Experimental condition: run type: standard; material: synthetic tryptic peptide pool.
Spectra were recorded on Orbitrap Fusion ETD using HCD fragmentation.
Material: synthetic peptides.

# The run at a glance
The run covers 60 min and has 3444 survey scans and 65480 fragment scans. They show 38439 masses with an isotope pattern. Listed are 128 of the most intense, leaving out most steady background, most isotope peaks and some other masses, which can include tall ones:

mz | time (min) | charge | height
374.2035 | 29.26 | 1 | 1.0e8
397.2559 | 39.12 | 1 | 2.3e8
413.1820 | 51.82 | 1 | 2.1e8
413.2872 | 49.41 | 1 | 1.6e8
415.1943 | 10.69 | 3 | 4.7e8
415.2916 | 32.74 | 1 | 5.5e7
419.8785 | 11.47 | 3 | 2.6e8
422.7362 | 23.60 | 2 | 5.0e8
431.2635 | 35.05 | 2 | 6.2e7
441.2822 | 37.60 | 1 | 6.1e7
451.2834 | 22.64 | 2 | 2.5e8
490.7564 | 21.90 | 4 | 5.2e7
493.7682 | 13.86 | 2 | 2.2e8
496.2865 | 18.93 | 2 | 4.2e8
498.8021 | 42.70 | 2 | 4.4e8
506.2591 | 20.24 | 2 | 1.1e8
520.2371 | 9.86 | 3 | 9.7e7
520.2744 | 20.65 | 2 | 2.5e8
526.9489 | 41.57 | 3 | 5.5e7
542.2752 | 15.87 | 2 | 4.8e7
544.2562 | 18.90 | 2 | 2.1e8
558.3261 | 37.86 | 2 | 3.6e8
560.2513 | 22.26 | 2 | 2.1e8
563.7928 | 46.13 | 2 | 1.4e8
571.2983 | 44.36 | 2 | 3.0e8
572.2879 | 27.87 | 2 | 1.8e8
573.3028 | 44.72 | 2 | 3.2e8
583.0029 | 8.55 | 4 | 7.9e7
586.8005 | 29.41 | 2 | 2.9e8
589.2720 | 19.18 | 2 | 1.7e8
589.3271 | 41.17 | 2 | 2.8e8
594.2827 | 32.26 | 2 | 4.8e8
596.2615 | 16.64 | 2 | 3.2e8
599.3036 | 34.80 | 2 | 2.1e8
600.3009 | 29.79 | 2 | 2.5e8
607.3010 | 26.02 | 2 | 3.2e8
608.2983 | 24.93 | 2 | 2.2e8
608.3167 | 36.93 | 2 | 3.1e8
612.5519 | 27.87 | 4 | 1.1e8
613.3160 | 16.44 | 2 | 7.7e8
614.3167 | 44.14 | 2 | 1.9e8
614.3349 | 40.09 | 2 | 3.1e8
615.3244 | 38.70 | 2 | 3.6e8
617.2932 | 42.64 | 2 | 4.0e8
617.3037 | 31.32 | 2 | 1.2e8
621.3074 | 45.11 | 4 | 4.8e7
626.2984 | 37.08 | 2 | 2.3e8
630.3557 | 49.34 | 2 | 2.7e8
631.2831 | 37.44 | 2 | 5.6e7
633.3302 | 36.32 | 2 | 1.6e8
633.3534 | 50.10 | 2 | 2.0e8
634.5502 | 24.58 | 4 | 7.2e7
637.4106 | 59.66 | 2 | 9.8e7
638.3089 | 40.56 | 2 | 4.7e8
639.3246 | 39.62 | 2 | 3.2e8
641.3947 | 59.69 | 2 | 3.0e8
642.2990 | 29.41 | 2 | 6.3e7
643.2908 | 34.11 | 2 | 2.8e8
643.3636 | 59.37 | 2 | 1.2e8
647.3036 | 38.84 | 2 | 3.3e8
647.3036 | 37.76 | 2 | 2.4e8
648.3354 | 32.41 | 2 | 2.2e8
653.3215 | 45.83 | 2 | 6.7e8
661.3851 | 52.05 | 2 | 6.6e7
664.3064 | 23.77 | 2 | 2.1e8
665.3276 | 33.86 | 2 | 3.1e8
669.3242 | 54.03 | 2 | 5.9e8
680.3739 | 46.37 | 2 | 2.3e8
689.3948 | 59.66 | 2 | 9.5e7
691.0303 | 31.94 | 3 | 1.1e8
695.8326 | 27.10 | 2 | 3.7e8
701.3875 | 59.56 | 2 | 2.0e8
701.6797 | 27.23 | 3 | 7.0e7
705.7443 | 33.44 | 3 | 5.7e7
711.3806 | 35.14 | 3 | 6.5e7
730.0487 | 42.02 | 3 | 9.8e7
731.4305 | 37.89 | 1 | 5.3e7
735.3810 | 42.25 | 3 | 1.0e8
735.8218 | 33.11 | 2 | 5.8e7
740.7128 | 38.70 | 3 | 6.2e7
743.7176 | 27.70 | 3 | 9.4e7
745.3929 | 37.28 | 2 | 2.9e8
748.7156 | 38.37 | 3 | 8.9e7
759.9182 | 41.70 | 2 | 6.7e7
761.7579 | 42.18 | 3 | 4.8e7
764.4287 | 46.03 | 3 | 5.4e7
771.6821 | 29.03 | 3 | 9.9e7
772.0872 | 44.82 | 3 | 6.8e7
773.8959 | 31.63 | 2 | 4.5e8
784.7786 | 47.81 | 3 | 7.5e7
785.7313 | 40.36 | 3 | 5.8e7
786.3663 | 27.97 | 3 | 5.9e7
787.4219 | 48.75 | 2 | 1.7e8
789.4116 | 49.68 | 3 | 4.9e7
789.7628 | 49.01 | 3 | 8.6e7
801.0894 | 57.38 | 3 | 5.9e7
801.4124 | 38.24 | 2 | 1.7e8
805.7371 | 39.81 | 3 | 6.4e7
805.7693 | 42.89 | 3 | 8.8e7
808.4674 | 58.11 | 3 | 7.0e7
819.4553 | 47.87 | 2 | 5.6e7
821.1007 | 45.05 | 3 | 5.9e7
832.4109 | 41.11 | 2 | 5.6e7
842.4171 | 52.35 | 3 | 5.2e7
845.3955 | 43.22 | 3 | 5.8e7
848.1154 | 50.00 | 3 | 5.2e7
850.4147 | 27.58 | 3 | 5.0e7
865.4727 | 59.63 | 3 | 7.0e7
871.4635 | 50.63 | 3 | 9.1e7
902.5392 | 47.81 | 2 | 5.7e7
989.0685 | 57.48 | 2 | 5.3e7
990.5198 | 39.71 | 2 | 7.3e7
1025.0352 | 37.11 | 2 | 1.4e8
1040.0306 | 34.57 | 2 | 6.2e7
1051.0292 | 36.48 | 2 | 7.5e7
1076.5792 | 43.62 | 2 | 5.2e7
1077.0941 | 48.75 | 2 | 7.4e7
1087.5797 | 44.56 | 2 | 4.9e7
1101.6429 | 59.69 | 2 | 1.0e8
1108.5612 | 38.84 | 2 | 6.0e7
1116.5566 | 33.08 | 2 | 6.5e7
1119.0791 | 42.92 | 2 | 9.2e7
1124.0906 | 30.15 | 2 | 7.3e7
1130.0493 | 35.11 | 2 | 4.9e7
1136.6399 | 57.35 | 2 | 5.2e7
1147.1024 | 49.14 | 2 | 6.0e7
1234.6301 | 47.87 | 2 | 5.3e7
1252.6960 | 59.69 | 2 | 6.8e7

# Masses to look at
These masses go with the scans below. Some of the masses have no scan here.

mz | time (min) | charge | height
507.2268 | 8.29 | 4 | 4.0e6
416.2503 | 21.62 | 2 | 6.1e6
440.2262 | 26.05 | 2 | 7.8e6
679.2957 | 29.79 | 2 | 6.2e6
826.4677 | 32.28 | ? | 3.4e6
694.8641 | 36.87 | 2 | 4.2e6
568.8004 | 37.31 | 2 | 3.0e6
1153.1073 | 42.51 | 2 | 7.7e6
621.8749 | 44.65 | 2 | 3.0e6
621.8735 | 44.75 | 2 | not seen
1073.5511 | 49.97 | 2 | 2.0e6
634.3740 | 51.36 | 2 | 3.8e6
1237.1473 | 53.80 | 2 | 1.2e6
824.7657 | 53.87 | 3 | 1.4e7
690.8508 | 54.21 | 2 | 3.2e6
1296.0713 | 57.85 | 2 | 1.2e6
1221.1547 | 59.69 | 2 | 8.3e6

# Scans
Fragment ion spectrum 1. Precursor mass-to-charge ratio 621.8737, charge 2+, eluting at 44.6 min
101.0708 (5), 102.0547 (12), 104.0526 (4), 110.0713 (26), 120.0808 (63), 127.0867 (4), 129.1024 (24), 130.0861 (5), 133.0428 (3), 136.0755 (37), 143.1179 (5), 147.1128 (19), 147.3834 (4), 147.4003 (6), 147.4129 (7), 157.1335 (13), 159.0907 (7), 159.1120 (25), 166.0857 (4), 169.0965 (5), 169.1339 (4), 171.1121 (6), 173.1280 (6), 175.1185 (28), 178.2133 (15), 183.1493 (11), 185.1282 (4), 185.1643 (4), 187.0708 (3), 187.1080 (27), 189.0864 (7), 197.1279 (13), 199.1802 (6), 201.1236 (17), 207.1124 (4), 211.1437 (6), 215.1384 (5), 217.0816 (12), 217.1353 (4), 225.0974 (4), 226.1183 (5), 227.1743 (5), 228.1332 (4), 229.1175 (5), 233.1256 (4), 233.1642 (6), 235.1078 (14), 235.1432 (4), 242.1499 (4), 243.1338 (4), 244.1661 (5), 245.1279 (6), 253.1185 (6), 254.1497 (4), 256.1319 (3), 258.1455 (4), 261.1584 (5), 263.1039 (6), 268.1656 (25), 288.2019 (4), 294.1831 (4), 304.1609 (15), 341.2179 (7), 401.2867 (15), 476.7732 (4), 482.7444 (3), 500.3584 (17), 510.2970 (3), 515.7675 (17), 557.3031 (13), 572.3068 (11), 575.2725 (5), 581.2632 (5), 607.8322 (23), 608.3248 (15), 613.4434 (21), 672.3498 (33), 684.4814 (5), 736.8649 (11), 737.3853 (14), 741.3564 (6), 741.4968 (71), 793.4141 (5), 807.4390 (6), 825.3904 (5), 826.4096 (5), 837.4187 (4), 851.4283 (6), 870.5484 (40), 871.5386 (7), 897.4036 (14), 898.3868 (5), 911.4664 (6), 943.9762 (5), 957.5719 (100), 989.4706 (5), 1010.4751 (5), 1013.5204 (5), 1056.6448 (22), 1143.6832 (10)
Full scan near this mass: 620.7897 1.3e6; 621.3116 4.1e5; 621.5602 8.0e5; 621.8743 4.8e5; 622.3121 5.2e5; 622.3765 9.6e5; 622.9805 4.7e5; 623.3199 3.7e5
Fragment annotation:
102.05	E immonium
159.11	a2
169.10	b2-H2O
175.12	y1
187.11	b2
242.15	GAL internal
268.17	b3-H2O
288.20	y2
341.22	GALV internal
401.29	y3
500.36	y4
613.44	y5
684.48	y6
741.50	y7
870.55	y8
871.54	y8 isotope
957.57	y9
1056.64	y10
1143.68	y11
Sequence: VSVSEGALVLLR (99%)

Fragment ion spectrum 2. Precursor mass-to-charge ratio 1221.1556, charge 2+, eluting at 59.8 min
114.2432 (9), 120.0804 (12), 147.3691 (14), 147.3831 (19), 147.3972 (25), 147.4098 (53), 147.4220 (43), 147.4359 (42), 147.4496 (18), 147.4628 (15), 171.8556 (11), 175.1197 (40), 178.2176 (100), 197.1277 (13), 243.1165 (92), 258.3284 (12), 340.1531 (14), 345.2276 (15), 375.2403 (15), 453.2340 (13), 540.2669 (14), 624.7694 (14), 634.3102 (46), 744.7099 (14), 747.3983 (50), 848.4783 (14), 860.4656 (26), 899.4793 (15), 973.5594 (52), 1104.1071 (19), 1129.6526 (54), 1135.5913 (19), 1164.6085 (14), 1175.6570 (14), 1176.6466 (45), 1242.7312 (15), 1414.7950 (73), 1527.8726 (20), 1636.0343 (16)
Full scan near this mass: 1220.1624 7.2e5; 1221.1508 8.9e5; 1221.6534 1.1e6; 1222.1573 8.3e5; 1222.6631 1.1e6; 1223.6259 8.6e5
Fragment annotation:
175.12	y1
340.15	b3-H2O
345.23	y3
453.23	b4-H2O
540.27	b5-H2O
634.31	y5
747.40	y6
860.47	y7
973.56	y8
1129.65	y10
1242.73	y11
1414.80	y13
1527.87	y14
Sequence: ELDLSLNELGDLGVLLLC[+57.0215]EGLR (90%)

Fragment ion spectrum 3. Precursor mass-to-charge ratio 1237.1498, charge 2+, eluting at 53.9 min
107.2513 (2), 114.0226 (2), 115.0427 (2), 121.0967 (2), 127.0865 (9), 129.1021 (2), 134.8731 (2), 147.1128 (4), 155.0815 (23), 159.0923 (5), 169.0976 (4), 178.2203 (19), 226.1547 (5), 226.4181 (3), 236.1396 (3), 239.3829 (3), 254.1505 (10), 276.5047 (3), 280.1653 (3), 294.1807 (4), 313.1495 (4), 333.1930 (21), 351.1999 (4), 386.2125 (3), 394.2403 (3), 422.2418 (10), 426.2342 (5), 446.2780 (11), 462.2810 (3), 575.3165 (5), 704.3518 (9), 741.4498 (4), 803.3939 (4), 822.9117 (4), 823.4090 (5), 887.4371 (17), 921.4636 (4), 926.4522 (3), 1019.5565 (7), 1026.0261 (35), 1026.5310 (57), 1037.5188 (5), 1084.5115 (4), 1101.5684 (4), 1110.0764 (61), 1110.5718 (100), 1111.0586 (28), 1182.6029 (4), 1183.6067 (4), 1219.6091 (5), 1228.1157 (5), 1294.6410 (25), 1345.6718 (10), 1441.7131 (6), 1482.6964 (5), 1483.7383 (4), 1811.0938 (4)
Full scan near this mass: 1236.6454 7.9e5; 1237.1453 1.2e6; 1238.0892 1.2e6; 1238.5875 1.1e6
Fragment annotation:
127.09	a2
129.10	y1-H2O
147.11	y1
155.08	b2
159.09	W immonium
169.10	PA internal
226.15	a3
236.14	b3-H2O
254.15	b3
294.18	PVP internal
333.19	y2
351.20	b4
394.24	a5
422.24	b5
446.28	y3
575.32	y4
704.35	y5
1019.56	y8
1026.03	y17 2+
1026.53	y17 2+ isotope
1101.57	y19-NH3 2+
1110.08	y19 2+
1110.57	y19 2+ isotope
1111.06	y19 2+ 2nd isotope
1182.60	y9
1183.61	y9 isotope
1228.12	precursor-NH3 2+
1345.67	y10
Sequence: GPVPAPLTSGLHYYTTLEELWK selected as M+1 (99%)

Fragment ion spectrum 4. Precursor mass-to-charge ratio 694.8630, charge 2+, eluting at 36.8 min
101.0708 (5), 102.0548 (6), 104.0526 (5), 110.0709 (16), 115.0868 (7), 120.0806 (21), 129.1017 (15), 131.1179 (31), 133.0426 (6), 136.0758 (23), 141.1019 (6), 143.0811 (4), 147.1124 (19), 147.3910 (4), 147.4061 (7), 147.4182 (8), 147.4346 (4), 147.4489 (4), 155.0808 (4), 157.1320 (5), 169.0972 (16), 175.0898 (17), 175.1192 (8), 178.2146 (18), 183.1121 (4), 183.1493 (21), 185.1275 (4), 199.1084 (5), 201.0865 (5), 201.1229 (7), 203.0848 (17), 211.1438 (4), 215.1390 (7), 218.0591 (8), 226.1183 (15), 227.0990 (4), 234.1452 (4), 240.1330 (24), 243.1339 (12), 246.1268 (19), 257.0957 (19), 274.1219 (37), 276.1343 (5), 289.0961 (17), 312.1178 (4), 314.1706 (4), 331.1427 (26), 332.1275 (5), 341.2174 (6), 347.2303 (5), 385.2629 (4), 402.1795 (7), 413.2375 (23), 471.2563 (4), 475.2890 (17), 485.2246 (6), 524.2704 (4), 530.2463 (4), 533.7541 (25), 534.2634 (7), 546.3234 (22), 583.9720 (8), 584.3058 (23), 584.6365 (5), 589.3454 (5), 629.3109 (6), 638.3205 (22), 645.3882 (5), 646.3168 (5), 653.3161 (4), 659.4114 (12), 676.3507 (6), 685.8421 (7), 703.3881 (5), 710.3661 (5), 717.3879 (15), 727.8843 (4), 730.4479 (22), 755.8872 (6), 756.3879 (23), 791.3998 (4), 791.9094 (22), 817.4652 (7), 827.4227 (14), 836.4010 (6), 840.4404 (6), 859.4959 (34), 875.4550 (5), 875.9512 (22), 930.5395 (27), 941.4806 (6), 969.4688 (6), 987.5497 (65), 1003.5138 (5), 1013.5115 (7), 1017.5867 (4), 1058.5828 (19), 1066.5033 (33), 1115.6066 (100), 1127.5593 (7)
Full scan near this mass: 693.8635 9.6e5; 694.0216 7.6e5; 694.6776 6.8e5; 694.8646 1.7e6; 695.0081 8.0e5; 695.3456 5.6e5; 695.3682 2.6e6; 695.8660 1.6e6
Fragment annotation:
102.05	E immonium
129.10	y1-H2O
133.04	C(cam) immonium
147.11	y1
234.15	y2
246.13	a2
274.12	b2
289.10	C[+57.0215]GA internal
314.17	EAL internal
331.14	b3
347.23	y3
402.18	b4
475.29	y5
530.25	b6
546.32	y6
629.31	y14-H2O 2+
638.32	y14 2+
659.41	y7
730.45	y8
859.50	y9
930.54	y10
987.55	y11
1058.58	y12
1115.61	y13
Sequence: LC[+57.0215]GAGAEALAGALSK (99%)

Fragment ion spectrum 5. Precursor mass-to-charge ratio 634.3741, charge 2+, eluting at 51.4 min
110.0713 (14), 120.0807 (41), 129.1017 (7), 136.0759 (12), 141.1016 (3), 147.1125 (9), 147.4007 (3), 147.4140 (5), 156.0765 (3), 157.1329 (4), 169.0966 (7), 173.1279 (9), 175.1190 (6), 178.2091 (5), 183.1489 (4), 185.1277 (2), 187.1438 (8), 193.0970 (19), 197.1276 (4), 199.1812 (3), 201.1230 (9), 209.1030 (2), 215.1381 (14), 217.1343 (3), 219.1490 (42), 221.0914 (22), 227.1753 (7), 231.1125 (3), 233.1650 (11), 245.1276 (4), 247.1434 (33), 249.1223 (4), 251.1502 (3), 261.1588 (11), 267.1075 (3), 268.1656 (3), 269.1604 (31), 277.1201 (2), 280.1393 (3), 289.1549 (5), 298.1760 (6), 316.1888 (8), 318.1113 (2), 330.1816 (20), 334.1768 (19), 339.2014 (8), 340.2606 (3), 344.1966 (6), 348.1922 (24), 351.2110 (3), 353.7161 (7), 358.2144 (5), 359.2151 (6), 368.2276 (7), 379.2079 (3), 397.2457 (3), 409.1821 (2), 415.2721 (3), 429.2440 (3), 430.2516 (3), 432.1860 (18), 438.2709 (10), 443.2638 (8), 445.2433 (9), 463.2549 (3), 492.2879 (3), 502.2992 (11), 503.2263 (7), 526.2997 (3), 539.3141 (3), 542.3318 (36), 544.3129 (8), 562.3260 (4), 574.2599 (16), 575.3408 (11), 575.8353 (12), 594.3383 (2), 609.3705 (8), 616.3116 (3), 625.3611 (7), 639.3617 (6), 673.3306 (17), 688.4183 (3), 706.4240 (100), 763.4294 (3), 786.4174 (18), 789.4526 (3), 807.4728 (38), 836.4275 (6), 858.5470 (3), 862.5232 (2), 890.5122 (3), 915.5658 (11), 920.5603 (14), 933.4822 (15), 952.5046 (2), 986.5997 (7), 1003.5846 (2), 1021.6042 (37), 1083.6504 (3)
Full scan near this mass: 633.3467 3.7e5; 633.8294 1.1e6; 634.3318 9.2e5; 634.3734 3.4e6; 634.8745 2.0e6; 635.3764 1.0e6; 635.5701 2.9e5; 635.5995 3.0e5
Fragment annotation:
110.07	H immonium
120.08	F immonium
157.13	LA-CO internal
185.13	LA internal
187.14	TL-CO internal
197.13	TL-H2O internal
215.14	TL internal
219.15	a2
231.11	FT-H2O internal
247.14	b2
249.12	FT internal
251.15	y2-H2O
268.17	PGL internal
269.16	y2
298.18	TLT-H2O internal
316.19	TLT internal
330.18	b3-H2O
339.20	PGLA internal
348.19	b3
353.72	y7 2+
368.23	y3
438.27	PGLAV internal
443.26	b4-H2O
463.25	FTLT internal
502.30	y10-H2O 2+
544.31	b5-H2O
562.33	b5
575.84	y11-H2O 2+
609.37	y6
625.36	precursor-H2O 2+
706.42	y7
789.45	y8-H2O
807.47	y8
920.56	y9
1003.58	y10-H2O
1021.60	y10
Sequence: VFTLTPGLAVHL (99%)

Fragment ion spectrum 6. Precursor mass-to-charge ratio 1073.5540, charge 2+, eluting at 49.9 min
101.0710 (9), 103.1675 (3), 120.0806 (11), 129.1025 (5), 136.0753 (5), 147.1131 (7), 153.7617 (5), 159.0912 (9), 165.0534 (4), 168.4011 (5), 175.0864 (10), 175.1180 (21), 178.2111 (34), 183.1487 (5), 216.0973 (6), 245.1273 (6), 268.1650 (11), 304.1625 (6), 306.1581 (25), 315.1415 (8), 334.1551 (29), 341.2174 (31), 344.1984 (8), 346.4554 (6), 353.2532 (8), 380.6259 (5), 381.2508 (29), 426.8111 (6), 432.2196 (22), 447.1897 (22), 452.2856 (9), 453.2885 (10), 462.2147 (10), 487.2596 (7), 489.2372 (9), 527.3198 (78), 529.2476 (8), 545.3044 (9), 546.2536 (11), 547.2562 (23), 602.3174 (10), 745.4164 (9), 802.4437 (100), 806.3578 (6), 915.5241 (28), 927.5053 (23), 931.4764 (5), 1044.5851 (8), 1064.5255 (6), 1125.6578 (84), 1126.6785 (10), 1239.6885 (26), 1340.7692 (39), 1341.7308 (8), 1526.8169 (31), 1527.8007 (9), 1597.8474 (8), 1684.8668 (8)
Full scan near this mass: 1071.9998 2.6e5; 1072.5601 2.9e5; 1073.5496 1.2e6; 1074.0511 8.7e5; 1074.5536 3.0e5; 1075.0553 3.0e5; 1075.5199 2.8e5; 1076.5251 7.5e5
Fragment annotation:
101.07	Q immonium
120.08	F immonium
159.09	W immonium
175.12	y1
216.10	QS internal
304.16	y2
306.16	a2
315.14	WQ internal
334.16	b2
381.25	PLIG internal
432.22	y3
462.21	b3
545.30	y4
745.42	y6
802.44	y7
806.36	b7
915.52	y8
1064.53	precursor-H2O 2+
1125.66	y10
1126.68	y10 isotope
1239.69	y11
1340.77	y12
1526.82	y14
1527.80	y14 isotope
1597.85	y15
1684.87	y16
Sequence: FWQSAGETNPLIGSLIQER (99%)

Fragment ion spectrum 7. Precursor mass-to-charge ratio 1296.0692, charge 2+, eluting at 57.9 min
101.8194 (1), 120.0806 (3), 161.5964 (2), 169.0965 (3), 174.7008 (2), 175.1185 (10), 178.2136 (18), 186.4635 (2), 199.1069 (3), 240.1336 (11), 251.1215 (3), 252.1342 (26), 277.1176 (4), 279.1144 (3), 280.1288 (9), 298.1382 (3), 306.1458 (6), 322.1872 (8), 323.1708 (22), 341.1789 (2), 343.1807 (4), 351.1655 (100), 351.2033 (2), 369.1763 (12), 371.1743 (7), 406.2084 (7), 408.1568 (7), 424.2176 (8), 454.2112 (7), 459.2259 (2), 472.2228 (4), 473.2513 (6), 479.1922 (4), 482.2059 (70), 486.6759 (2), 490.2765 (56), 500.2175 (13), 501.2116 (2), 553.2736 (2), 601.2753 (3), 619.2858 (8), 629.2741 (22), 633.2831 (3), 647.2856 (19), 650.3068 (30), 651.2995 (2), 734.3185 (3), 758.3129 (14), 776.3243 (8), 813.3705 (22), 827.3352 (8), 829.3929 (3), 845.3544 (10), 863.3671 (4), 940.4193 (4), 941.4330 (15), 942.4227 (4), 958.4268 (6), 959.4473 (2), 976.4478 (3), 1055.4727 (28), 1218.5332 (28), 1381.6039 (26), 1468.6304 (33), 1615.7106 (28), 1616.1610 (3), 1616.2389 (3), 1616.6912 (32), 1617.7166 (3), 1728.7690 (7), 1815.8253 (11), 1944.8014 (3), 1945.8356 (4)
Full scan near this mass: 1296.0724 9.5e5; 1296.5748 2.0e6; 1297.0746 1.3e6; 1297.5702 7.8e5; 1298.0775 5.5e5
Fragment annotation:
120.08	F immonium
169.10	PA internal
175.12	y1
199.11	a2
240.13	PAA internal
251.12	MF-CO internal
277.12	FE internal
279.11	MF internal
280.13	b3-H2O
298.14	b3
322.19	y2
341.18	a4
351.17	b4-H2O
369.18	b4
371.17	PAAM internal
408.16	MFE internal
472.22	a5
473.25	y4-NH3
479.19	AMFE internal
482.21	b5-H2O
490.28	y4
500.22	b5
619.29	a6
629.27	b6-H2O
633.28	y5-NH3
647.29	b6
650.31	y5
651.30	y5 isotope
758.31	b7-H2O
776.32	b7
813.37	y6
845.35	b8-H2O
863.37	b8
941.43	y7
942.42	y7 isotope
958.43	b9-H2O
976.45	b9
1055.47	y8
1218.53	y9
1381.60	y10
1468.63	y11
1615.71	y12
1616.69	y12 isotope
1617.72	y12 2nd isotope
1728.77	y13
1815.83	y14
Sequence: EPAAMFESLFSYYNQYC[+57.0215]PAFR (99%)

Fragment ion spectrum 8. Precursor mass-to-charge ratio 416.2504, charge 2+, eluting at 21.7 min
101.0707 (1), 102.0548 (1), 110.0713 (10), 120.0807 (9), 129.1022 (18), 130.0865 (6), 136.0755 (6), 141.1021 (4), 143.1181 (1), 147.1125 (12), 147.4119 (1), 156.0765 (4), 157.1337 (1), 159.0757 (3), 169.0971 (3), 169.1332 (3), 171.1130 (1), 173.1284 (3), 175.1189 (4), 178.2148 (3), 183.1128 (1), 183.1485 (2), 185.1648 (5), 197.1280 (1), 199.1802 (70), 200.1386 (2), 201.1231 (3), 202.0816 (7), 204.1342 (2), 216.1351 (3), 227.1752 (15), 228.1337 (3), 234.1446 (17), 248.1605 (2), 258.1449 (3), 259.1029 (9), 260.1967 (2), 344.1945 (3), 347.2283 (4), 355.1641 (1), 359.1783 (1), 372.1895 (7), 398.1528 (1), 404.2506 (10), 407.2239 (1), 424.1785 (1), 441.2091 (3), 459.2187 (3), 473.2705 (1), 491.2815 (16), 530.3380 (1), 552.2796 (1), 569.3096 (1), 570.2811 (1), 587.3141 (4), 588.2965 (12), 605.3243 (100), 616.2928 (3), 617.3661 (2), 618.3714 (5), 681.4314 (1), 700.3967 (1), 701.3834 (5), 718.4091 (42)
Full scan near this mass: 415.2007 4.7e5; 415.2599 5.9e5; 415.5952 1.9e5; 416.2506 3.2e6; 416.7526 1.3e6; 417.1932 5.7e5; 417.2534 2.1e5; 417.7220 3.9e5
Fragment annotation:
129.10	y1-H2O
130.09	y1-NH3
143.12	GL-CO internal
147.11	y1
171.11	GL internal
173.13	LS-CO internal
183.11	LS-H2O internal
199.18	a2
200.14	LN-CO internal
201.12	LS internal
202.08	NS internal
216.14	y2-H2O
227.18	b2
228.13	LN internal
234.14	y2
258.14	SGL internal
259.10	NSG internal
347.23	y3
372.19	LNSG internal
404.25	y4
473.27	y5-H2O
491.28	y5
587.31	y6-H2O
588.30	y6-NH3
605.32	y6
700.40	y7-H2O
701.38	y7-NH3
718.41	y7
Sequence: LLNSGLSK (99%)

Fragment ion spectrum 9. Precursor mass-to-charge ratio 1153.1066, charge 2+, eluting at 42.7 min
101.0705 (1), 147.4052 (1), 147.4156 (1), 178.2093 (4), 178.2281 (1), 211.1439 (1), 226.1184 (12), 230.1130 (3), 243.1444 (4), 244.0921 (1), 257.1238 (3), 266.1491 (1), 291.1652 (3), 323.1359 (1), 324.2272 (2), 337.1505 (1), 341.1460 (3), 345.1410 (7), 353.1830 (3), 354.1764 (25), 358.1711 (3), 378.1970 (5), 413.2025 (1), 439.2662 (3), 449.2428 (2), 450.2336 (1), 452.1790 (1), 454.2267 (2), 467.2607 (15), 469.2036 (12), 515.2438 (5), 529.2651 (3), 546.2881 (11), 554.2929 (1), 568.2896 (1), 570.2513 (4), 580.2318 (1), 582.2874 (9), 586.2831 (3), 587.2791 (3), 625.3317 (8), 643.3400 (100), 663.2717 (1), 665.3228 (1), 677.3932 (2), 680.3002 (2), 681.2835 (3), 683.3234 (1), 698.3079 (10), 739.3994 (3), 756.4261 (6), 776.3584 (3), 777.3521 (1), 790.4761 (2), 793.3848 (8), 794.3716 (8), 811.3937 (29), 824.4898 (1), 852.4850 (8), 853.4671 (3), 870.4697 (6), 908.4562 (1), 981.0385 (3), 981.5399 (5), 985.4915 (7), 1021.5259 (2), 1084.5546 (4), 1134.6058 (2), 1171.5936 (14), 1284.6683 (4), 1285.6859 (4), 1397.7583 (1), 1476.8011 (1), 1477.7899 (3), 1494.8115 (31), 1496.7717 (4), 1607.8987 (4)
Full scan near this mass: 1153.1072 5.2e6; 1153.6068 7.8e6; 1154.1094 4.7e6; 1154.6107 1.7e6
Fragment annotation:
101.07	Q immonium
211.14	LP internal
226.12	PQ internal
230.11	b2
244.09	QD internal
257.12	QQ internal
266.15	PPA internal
291.17	y3
324.23	LPI internal
341.15	QDP internal
345.14	b3
353.18	PPAS internal
354.18	PQQ internal
378.20	y4
467.26	PQQL internal
469.20	QDPQ internal
529.27	y6-NH3
546.29	y6
570.25	b5
625.33	y7-H2O
643.34	y7
677.39	PQQLPI internal
680.30	b6-H2O
681.28	b6-NH3
698.31	b6
739.40	y8-NH3
756.43	y8
793.38	b7-H2O
794.37	b7-NH3
811.39	b7
870.47	y9
981.04	y19 2+
981.54	y19 2+ isotope
985.49	y10
1021.53	b9
1084.55	y11
1134.61	b10
1171.59	y12
1284.67	y13
1285.69	y13 isotope
1397.76	y14
1476.80	y15-H2O
1477.79	y15-NH3
1494.81	y15
1607.90	y16
Sequence: TQDPQQLPIISVDNLPPASSGK (99%)

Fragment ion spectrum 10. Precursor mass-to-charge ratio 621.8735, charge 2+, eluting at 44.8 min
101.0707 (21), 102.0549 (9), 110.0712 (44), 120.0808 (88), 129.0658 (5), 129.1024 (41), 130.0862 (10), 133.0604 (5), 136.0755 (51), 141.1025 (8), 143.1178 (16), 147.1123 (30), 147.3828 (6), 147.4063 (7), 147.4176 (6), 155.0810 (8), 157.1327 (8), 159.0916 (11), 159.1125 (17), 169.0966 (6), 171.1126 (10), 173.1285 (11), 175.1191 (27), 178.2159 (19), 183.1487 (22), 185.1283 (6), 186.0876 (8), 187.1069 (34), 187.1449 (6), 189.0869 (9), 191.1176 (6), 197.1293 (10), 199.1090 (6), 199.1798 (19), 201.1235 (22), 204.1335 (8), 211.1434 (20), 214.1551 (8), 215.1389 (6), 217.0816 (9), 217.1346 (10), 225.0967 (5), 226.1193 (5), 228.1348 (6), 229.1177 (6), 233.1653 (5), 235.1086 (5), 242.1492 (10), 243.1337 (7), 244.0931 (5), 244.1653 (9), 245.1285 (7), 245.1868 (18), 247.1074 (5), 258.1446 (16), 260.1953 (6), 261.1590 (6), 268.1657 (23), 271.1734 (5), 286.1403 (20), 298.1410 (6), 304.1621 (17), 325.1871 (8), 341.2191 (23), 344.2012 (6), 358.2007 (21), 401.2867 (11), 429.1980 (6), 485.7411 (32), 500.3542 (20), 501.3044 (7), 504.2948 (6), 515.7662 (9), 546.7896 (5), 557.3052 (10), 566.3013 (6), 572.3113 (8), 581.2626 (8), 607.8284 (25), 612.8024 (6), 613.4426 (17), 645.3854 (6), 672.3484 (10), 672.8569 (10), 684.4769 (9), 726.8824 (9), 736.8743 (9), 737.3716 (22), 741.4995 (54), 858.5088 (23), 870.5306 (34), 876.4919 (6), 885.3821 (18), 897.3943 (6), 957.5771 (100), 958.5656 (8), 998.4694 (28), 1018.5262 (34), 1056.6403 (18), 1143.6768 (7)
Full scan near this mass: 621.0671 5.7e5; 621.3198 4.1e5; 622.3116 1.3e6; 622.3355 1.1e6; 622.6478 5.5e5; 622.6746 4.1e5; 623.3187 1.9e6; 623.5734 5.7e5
The same precursor as scan 1 and at about the same time. The peaks in common include scan 1's y4, y5, y6, y7, y8, y9, y10 and y11.
Fragment annotation:
102.05	E immonium
159.11	a2
169.10	b2-H2O
175.12	y1
187.11	b2
242.15	GAL internal
268.17	b3-H2O
271.17	y2-NH3
341.22	GALV internal
401.29	y3
500.35	y4
613.44	y5
684.48	y6
741.50	y7
870.53	y8
957.58	y9
958.57	y9 isotope
1056.64	y10
1143.68	y11
Sequence: VSVSEGALVLLR (99%)

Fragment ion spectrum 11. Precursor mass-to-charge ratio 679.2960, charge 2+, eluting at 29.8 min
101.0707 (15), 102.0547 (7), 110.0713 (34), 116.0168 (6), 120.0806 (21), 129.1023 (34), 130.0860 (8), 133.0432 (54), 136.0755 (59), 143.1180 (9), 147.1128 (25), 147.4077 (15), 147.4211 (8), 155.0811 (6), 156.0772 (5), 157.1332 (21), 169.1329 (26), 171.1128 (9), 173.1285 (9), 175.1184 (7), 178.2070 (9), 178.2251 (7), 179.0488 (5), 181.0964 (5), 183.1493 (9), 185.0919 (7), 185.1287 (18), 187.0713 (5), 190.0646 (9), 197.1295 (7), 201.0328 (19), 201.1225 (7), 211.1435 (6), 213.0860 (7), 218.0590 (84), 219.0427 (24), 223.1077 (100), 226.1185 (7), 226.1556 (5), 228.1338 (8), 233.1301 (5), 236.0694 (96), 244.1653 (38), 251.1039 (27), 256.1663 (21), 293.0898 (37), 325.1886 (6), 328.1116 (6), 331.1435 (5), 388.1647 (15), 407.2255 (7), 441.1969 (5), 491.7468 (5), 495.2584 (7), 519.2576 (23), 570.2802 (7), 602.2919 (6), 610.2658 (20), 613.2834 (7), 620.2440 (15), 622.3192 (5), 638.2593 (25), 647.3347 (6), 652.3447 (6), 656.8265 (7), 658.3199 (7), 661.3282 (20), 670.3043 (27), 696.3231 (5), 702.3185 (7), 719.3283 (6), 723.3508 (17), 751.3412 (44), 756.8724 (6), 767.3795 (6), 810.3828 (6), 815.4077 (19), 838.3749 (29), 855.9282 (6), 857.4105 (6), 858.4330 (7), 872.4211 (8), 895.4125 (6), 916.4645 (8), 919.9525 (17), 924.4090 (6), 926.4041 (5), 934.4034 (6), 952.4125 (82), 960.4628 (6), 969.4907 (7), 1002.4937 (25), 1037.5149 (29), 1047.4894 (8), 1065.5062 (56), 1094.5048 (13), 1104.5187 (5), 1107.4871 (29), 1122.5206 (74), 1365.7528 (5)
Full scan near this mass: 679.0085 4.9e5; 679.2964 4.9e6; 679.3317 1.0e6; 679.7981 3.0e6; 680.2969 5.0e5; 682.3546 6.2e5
Fragment annotation:
110.07	H immonium
133.04	C(cam) immonium
136.08	Y immonium
143.12	GL-CO internal
171.11	GL internal
173.13	LS-CO internal
201.12	LS internal
218.06	y2-H2O
223.11	a2
228.13	GGL internal
236.07	y2
251.10	b2
293.09	y3
331.14	LGC[+57.0215] internal
388.16	y4-H2O
610.27	a5
620.24	b5-H2O
638.26	b5
670.30	precursor-H2O 2+
702.32	y8-H2O
723.35	a6
751.34	b6
810.38	a7
838.37	b7
857.41	y9
895.41	b8
926.40	y10-H2O
934.40	b9-H2O
952.41	b9
1037.51	a10
1047.49	b10-H2O
1065.51	b10
1104.52	b11-H2O
1107.49	y11
1122.52	b11
Sequence: SYYSHLSGGLGC[+57.0215]G (99%)

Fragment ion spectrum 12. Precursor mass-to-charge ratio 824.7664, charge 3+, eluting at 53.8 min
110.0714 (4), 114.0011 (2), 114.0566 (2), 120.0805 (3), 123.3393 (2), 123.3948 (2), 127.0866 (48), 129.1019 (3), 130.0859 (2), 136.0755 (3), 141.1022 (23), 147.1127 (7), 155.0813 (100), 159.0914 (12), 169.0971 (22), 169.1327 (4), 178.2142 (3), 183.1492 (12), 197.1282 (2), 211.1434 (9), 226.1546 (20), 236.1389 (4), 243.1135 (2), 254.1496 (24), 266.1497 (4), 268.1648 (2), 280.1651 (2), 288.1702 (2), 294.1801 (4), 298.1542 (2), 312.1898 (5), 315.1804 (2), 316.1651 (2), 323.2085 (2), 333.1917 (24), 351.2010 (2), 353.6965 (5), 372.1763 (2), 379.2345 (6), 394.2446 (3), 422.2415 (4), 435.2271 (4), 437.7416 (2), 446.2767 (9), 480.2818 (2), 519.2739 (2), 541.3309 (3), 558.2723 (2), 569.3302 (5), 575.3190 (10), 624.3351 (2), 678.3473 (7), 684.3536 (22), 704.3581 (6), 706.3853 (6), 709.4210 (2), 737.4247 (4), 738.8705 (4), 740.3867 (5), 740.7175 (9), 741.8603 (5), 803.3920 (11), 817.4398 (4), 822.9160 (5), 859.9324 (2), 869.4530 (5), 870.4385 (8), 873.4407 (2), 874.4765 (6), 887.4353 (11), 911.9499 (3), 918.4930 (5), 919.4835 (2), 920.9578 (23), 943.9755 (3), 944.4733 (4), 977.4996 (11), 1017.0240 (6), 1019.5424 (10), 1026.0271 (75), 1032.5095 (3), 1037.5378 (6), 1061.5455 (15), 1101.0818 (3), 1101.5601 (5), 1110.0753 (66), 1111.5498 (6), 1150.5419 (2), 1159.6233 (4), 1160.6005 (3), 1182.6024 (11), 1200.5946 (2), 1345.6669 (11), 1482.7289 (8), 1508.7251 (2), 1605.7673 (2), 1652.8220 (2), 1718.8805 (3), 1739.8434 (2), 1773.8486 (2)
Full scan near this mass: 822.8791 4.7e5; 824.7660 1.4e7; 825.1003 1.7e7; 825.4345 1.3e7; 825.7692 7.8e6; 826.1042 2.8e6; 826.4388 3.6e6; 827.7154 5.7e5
Fragment annotation:
110.07	H immonium
127.09	a2
129.10	y1-H2O
130.09	y1-NH3
136.08	Y immonium
141.10	PA-CO internal
147.11	y1
155.08	b2
159.09	W immonium
169.10	PA internal
169.13	PV-CO internal
183.15	PL-CO internal
197.13	PV internal
211.14	PL internal
226.15	a3
236.14	b3-H2O
254.15	b3
266.15	PAP internal
268.16	VPA internal
294.18	PVP internal
312.19	PLT internal
315.18	y2-H2O
316.17	y2-NH3
323.21	a4
333.19	y2
351.20	b4
372.18	LEE internal
379.23	PAPL internal
394.24	a5
422.24	b5
446.28	y3
480.28	PAPLT internal
569.33	PLTSGL internal
575.32	y4
704.36	y5
740.39	y19 3+
740.72	y19 3+ isotope
741.86	y11 2+
817.44	y6
870.44	y14 2+
911.95	y15-H2O 2+
918.49	y7
919.48	y7 isotope
920.96	y15 2+
977.50	y16 2+
1017.02	y17-H2O 2+
1019.54	y8
1026.03	y17 2+
1061.55	y18 2+
1101.08	y19-H2O 2+
1101.56	y19-NH3 2+
1110.08	y19 2+
1159.62	y20 2+
1182.60	y9
1345.67	y10
1482.73	y11
1652.82	y13
1739.84	y14
Sequence: GPVPAPLTSGLHYYTTLEELWK (99%)

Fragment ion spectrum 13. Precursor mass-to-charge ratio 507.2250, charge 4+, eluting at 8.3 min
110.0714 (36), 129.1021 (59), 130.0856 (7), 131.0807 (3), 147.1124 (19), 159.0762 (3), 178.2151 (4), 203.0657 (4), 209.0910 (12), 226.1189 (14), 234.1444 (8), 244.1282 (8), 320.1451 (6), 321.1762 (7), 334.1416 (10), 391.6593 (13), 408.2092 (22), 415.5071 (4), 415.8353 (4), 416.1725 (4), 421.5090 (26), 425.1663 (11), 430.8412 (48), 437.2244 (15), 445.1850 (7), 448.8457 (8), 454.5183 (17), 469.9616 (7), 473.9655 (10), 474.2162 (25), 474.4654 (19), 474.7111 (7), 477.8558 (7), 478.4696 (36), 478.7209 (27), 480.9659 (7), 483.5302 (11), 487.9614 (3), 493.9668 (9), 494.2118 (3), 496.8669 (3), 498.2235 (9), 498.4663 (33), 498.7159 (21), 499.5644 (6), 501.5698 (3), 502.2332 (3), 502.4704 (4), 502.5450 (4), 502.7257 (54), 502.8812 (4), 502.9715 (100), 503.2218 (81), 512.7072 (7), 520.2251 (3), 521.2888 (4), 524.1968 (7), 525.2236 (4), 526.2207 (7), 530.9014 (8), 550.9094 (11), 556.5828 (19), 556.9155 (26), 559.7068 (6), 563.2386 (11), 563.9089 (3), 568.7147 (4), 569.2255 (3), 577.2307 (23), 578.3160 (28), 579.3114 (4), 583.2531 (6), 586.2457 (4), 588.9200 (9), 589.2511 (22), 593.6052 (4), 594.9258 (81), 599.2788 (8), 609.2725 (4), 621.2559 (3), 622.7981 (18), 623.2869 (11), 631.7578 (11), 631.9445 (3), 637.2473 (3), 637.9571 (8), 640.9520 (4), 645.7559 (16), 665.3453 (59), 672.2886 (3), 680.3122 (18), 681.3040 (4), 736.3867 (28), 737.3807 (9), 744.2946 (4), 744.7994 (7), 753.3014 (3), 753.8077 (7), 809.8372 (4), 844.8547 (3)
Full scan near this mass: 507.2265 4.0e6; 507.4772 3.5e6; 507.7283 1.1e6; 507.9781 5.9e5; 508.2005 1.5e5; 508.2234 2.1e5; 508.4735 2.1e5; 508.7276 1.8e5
Fragment annotation:
110.07	H immonium
129.10	y1-H2O
130.09	y1-NH3
131.08	AS-CO internal
147.11	y1
159.08	AS internal
226.12	b2-H2O
234.14	y2
244.13	b2
321.18	y3
334.14	b6 2+
391.66	b7 2+
408.21	y4
416.17	b4
430.84	b11 3+
437.22	y9 2+
454.52	b12 3+
478.47	y18 4+
478.72	y18 4+ isotope
483.53	b13 3+
499.56	y14 3+
502.55	b14 3+
502.73	precursor-H2O 4+
502.88	b14 3+ isotope
502.97	precursor-NH3 4+
503.22	precursor-NH3 4+ isotope
512.71	b9 2+
521.29	y5
556.58	y16 3+
556.92	y16 3+ isotope
568.71	b10-NH3 2+
569.23	b10-NH3 2+ isotope
577.23	b10 2+
578.32	y6
579.31	y6 isotope
594.93	y17 3+
622.80	y12 2+
637.25	b11-NH3 2+
645.76	b11 2+
665.35	y7
680.31	y13 2+
736.39	y8
737.38	y8 isotope
744.29	b14-H2O 2+
744.80	b14-NH3 2+
753.30	b14 2+
809.84	b15 2+
844.85	b16-NH3 2+
Sequence: DKDGNHDNQEHASGISSSK (99%)

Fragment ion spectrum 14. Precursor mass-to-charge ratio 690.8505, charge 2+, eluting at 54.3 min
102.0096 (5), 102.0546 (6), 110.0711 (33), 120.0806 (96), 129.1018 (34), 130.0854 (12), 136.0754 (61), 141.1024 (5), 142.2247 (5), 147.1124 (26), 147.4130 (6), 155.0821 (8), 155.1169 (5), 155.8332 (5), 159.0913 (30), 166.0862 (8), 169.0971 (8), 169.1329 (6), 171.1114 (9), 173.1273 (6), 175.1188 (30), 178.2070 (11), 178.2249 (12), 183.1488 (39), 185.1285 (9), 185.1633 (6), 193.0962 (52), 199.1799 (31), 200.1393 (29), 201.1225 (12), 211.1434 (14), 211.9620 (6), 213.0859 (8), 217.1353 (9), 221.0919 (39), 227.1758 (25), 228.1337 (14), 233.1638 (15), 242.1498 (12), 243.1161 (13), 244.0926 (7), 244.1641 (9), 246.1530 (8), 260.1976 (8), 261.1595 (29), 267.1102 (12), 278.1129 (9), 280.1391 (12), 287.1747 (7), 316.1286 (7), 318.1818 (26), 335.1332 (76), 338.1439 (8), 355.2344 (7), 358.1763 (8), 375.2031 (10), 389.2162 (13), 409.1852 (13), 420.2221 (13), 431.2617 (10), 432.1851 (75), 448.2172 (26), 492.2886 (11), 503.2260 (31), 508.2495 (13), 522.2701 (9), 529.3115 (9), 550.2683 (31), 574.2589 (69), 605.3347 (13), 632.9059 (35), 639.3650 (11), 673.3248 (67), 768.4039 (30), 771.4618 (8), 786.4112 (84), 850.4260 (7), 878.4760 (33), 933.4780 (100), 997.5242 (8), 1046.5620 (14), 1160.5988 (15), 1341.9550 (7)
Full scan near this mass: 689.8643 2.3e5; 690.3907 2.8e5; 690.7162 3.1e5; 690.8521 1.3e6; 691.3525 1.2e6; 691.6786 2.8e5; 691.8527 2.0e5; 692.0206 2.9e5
Fragment annotation:
102.05	E immonium
110.07	H immonium
120.08	F immonium
136.08	Y immonium
166.09	y1
171.11	VA internal
193.10	a2
200.14	NL-CO internal
221.09	b2
228.13	NL internal
233.16	LF-CO internal
242.15	VAA internal
261.16	LF internal
267.11	HE internal
278.11	YN internal
280.14	AAH internal
335.13	b3
338.14	AHE internal
355.23	LVAA internal
375.20	NLF internal
409.19	AAHE internal
420.22	a4
431.26	FLVA internal
432.19	y3
448.22	b4
503.23	y4
574.26	y5
673.32	y6
768.40	y7-H2O
786.41	y7
878.48	b8
933.48	y8
1046.56	y9
1160.60	y10
Sequence: GYNLFLVAAHEF (99%)

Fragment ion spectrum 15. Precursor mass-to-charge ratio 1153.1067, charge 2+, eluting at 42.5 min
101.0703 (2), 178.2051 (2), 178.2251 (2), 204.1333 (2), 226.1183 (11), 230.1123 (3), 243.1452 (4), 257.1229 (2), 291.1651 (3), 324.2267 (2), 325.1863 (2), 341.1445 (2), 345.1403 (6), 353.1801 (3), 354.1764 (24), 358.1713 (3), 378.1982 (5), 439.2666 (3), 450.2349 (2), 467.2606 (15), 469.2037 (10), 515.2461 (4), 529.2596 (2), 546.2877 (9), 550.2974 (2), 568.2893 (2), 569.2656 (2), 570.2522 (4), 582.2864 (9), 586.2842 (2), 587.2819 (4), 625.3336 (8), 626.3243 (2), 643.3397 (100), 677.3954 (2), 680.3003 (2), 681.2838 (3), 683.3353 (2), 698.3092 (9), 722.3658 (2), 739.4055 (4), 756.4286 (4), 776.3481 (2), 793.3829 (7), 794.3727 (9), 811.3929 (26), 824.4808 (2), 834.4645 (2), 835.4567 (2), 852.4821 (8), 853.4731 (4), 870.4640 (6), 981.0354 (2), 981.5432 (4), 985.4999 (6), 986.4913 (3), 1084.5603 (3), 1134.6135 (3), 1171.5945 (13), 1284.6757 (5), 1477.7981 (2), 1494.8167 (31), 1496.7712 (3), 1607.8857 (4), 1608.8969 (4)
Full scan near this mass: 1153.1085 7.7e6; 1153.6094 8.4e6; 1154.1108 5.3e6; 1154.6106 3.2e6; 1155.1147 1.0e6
Same precursor as scan 9 and at about the same time. Recurring here: scan 9's y9, y10, y11, y12, y13, y15, y16 and y19 2+.
Fragment annotation:
101.07	Q immonium
204.13	y2
226.12	PQ internal
230.11	b2
257.12	QQ internal
291.17	y3
324.23	LPI internal
325.19	NLP internal
341.14	QDP internal
345.14	b3
353.18	PPAS internal
354.18	PQQ internal
378.20	y4
467.26	PQQL internal
469.20	QDPQ internal
529.26	y6-NH3
546.29	y6
570.25	b5
625.33	y7-H2O
643.34	y7
677.40	PQQLPI internal
680.30	b6-H2O
681.28	b6-NH3
698.31	b6
756.43	y8
793.38	b7-H2O
794.37	b7-NH3
811.39	b7
870.46	y9
981.04	y19 2+
981.54	y19 2+ isotope
985.50	y10
986.49	y10 isotope
1084.56	y11
1134.61	b10
1171.59	y12
1284.68	y13
1477.80	y15-NH3
1494.82	y15
1607.89	y16
1608.90	y16 isotope
Sequence: TQDPQQLPIISVDNLPPASSGK (99%)

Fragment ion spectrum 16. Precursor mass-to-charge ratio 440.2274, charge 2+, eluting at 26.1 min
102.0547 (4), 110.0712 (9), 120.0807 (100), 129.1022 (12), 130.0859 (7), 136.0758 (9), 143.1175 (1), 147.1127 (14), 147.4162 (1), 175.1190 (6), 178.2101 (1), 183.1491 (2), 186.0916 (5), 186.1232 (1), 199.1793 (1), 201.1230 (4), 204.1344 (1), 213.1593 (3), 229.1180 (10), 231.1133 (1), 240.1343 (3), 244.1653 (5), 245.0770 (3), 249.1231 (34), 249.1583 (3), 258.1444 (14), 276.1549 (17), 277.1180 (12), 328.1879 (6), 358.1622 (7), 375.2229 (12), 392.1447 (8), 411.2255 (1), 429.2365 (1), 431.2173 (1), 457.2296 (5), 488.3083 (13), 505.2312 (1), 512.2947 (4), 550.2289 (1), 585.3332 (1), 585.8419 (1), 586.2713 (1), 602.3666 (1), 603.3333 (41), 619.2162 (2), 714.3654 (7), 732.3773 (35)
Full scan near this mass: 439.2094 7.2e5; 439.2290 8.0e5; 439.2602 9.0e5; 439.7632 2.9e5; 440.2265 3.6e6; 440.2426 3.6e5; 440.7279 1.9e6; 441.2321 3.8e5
Fragment annotation:
102.05	E immonium
120.08	F immonium
129.10	y1-H2O
130.09	y1-NH3
147.11	y1
201.12	DL-CO internal
213.16	LV internal
229.12	DL internal
245.08	ED internal
249.12	a2
258.14	y2-H2O
276.15	y2
277.12	b2
328.19	DLV internal
358.16	EDL internal
375.22	y3
392.14	b3
431.22	precursor-H2O 2+
457.23	EDLV internal
488.31	y4
505.23	b4
603.33	y5
714.37	y6-H2O
732.38	y6
Sequence: FEDLVEK (99%)

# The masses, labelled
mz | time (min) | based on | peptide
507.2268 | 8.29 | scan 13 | DKDGNHDNQEHASGISSSK
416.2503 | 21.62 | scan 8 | LLNSGLSK
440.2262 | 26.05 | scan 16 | FEDLVEK
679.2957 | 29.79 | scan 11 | SYYSHLSGGLGC[+57.0215]G
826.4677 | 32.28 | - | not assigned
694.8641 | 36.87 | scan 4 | LC[+57.0215]GAGAEALAGALSK
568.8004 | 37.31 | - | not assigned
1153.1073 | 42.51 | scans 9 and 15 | TQDPQQLPIISVDNLPPASSGK
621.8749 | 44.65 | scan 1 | VSVSEGALVLLR
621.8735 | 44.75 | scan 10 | VSVSEGALVLLR
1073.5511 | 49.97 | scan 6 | FWQSAGETNPLIGSLIQER
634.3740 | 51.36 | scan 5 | VFTLTPGLAVHL
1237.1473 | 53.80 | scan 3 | GPVPAPLTSGLHYYTTLEELWK selected as M+1
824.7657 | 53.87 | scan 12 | GPVPAPLTSGLHYYTTLEELWK
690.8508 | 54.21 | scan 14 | GYNLFLVAAHEF
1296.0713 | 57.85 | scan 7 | EPAAMFESLFSYYNQYC[+57.0215]PAFR
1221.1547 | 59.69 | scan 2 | ELDLSLNELGDLGVLLLC[+57.0215]EGLR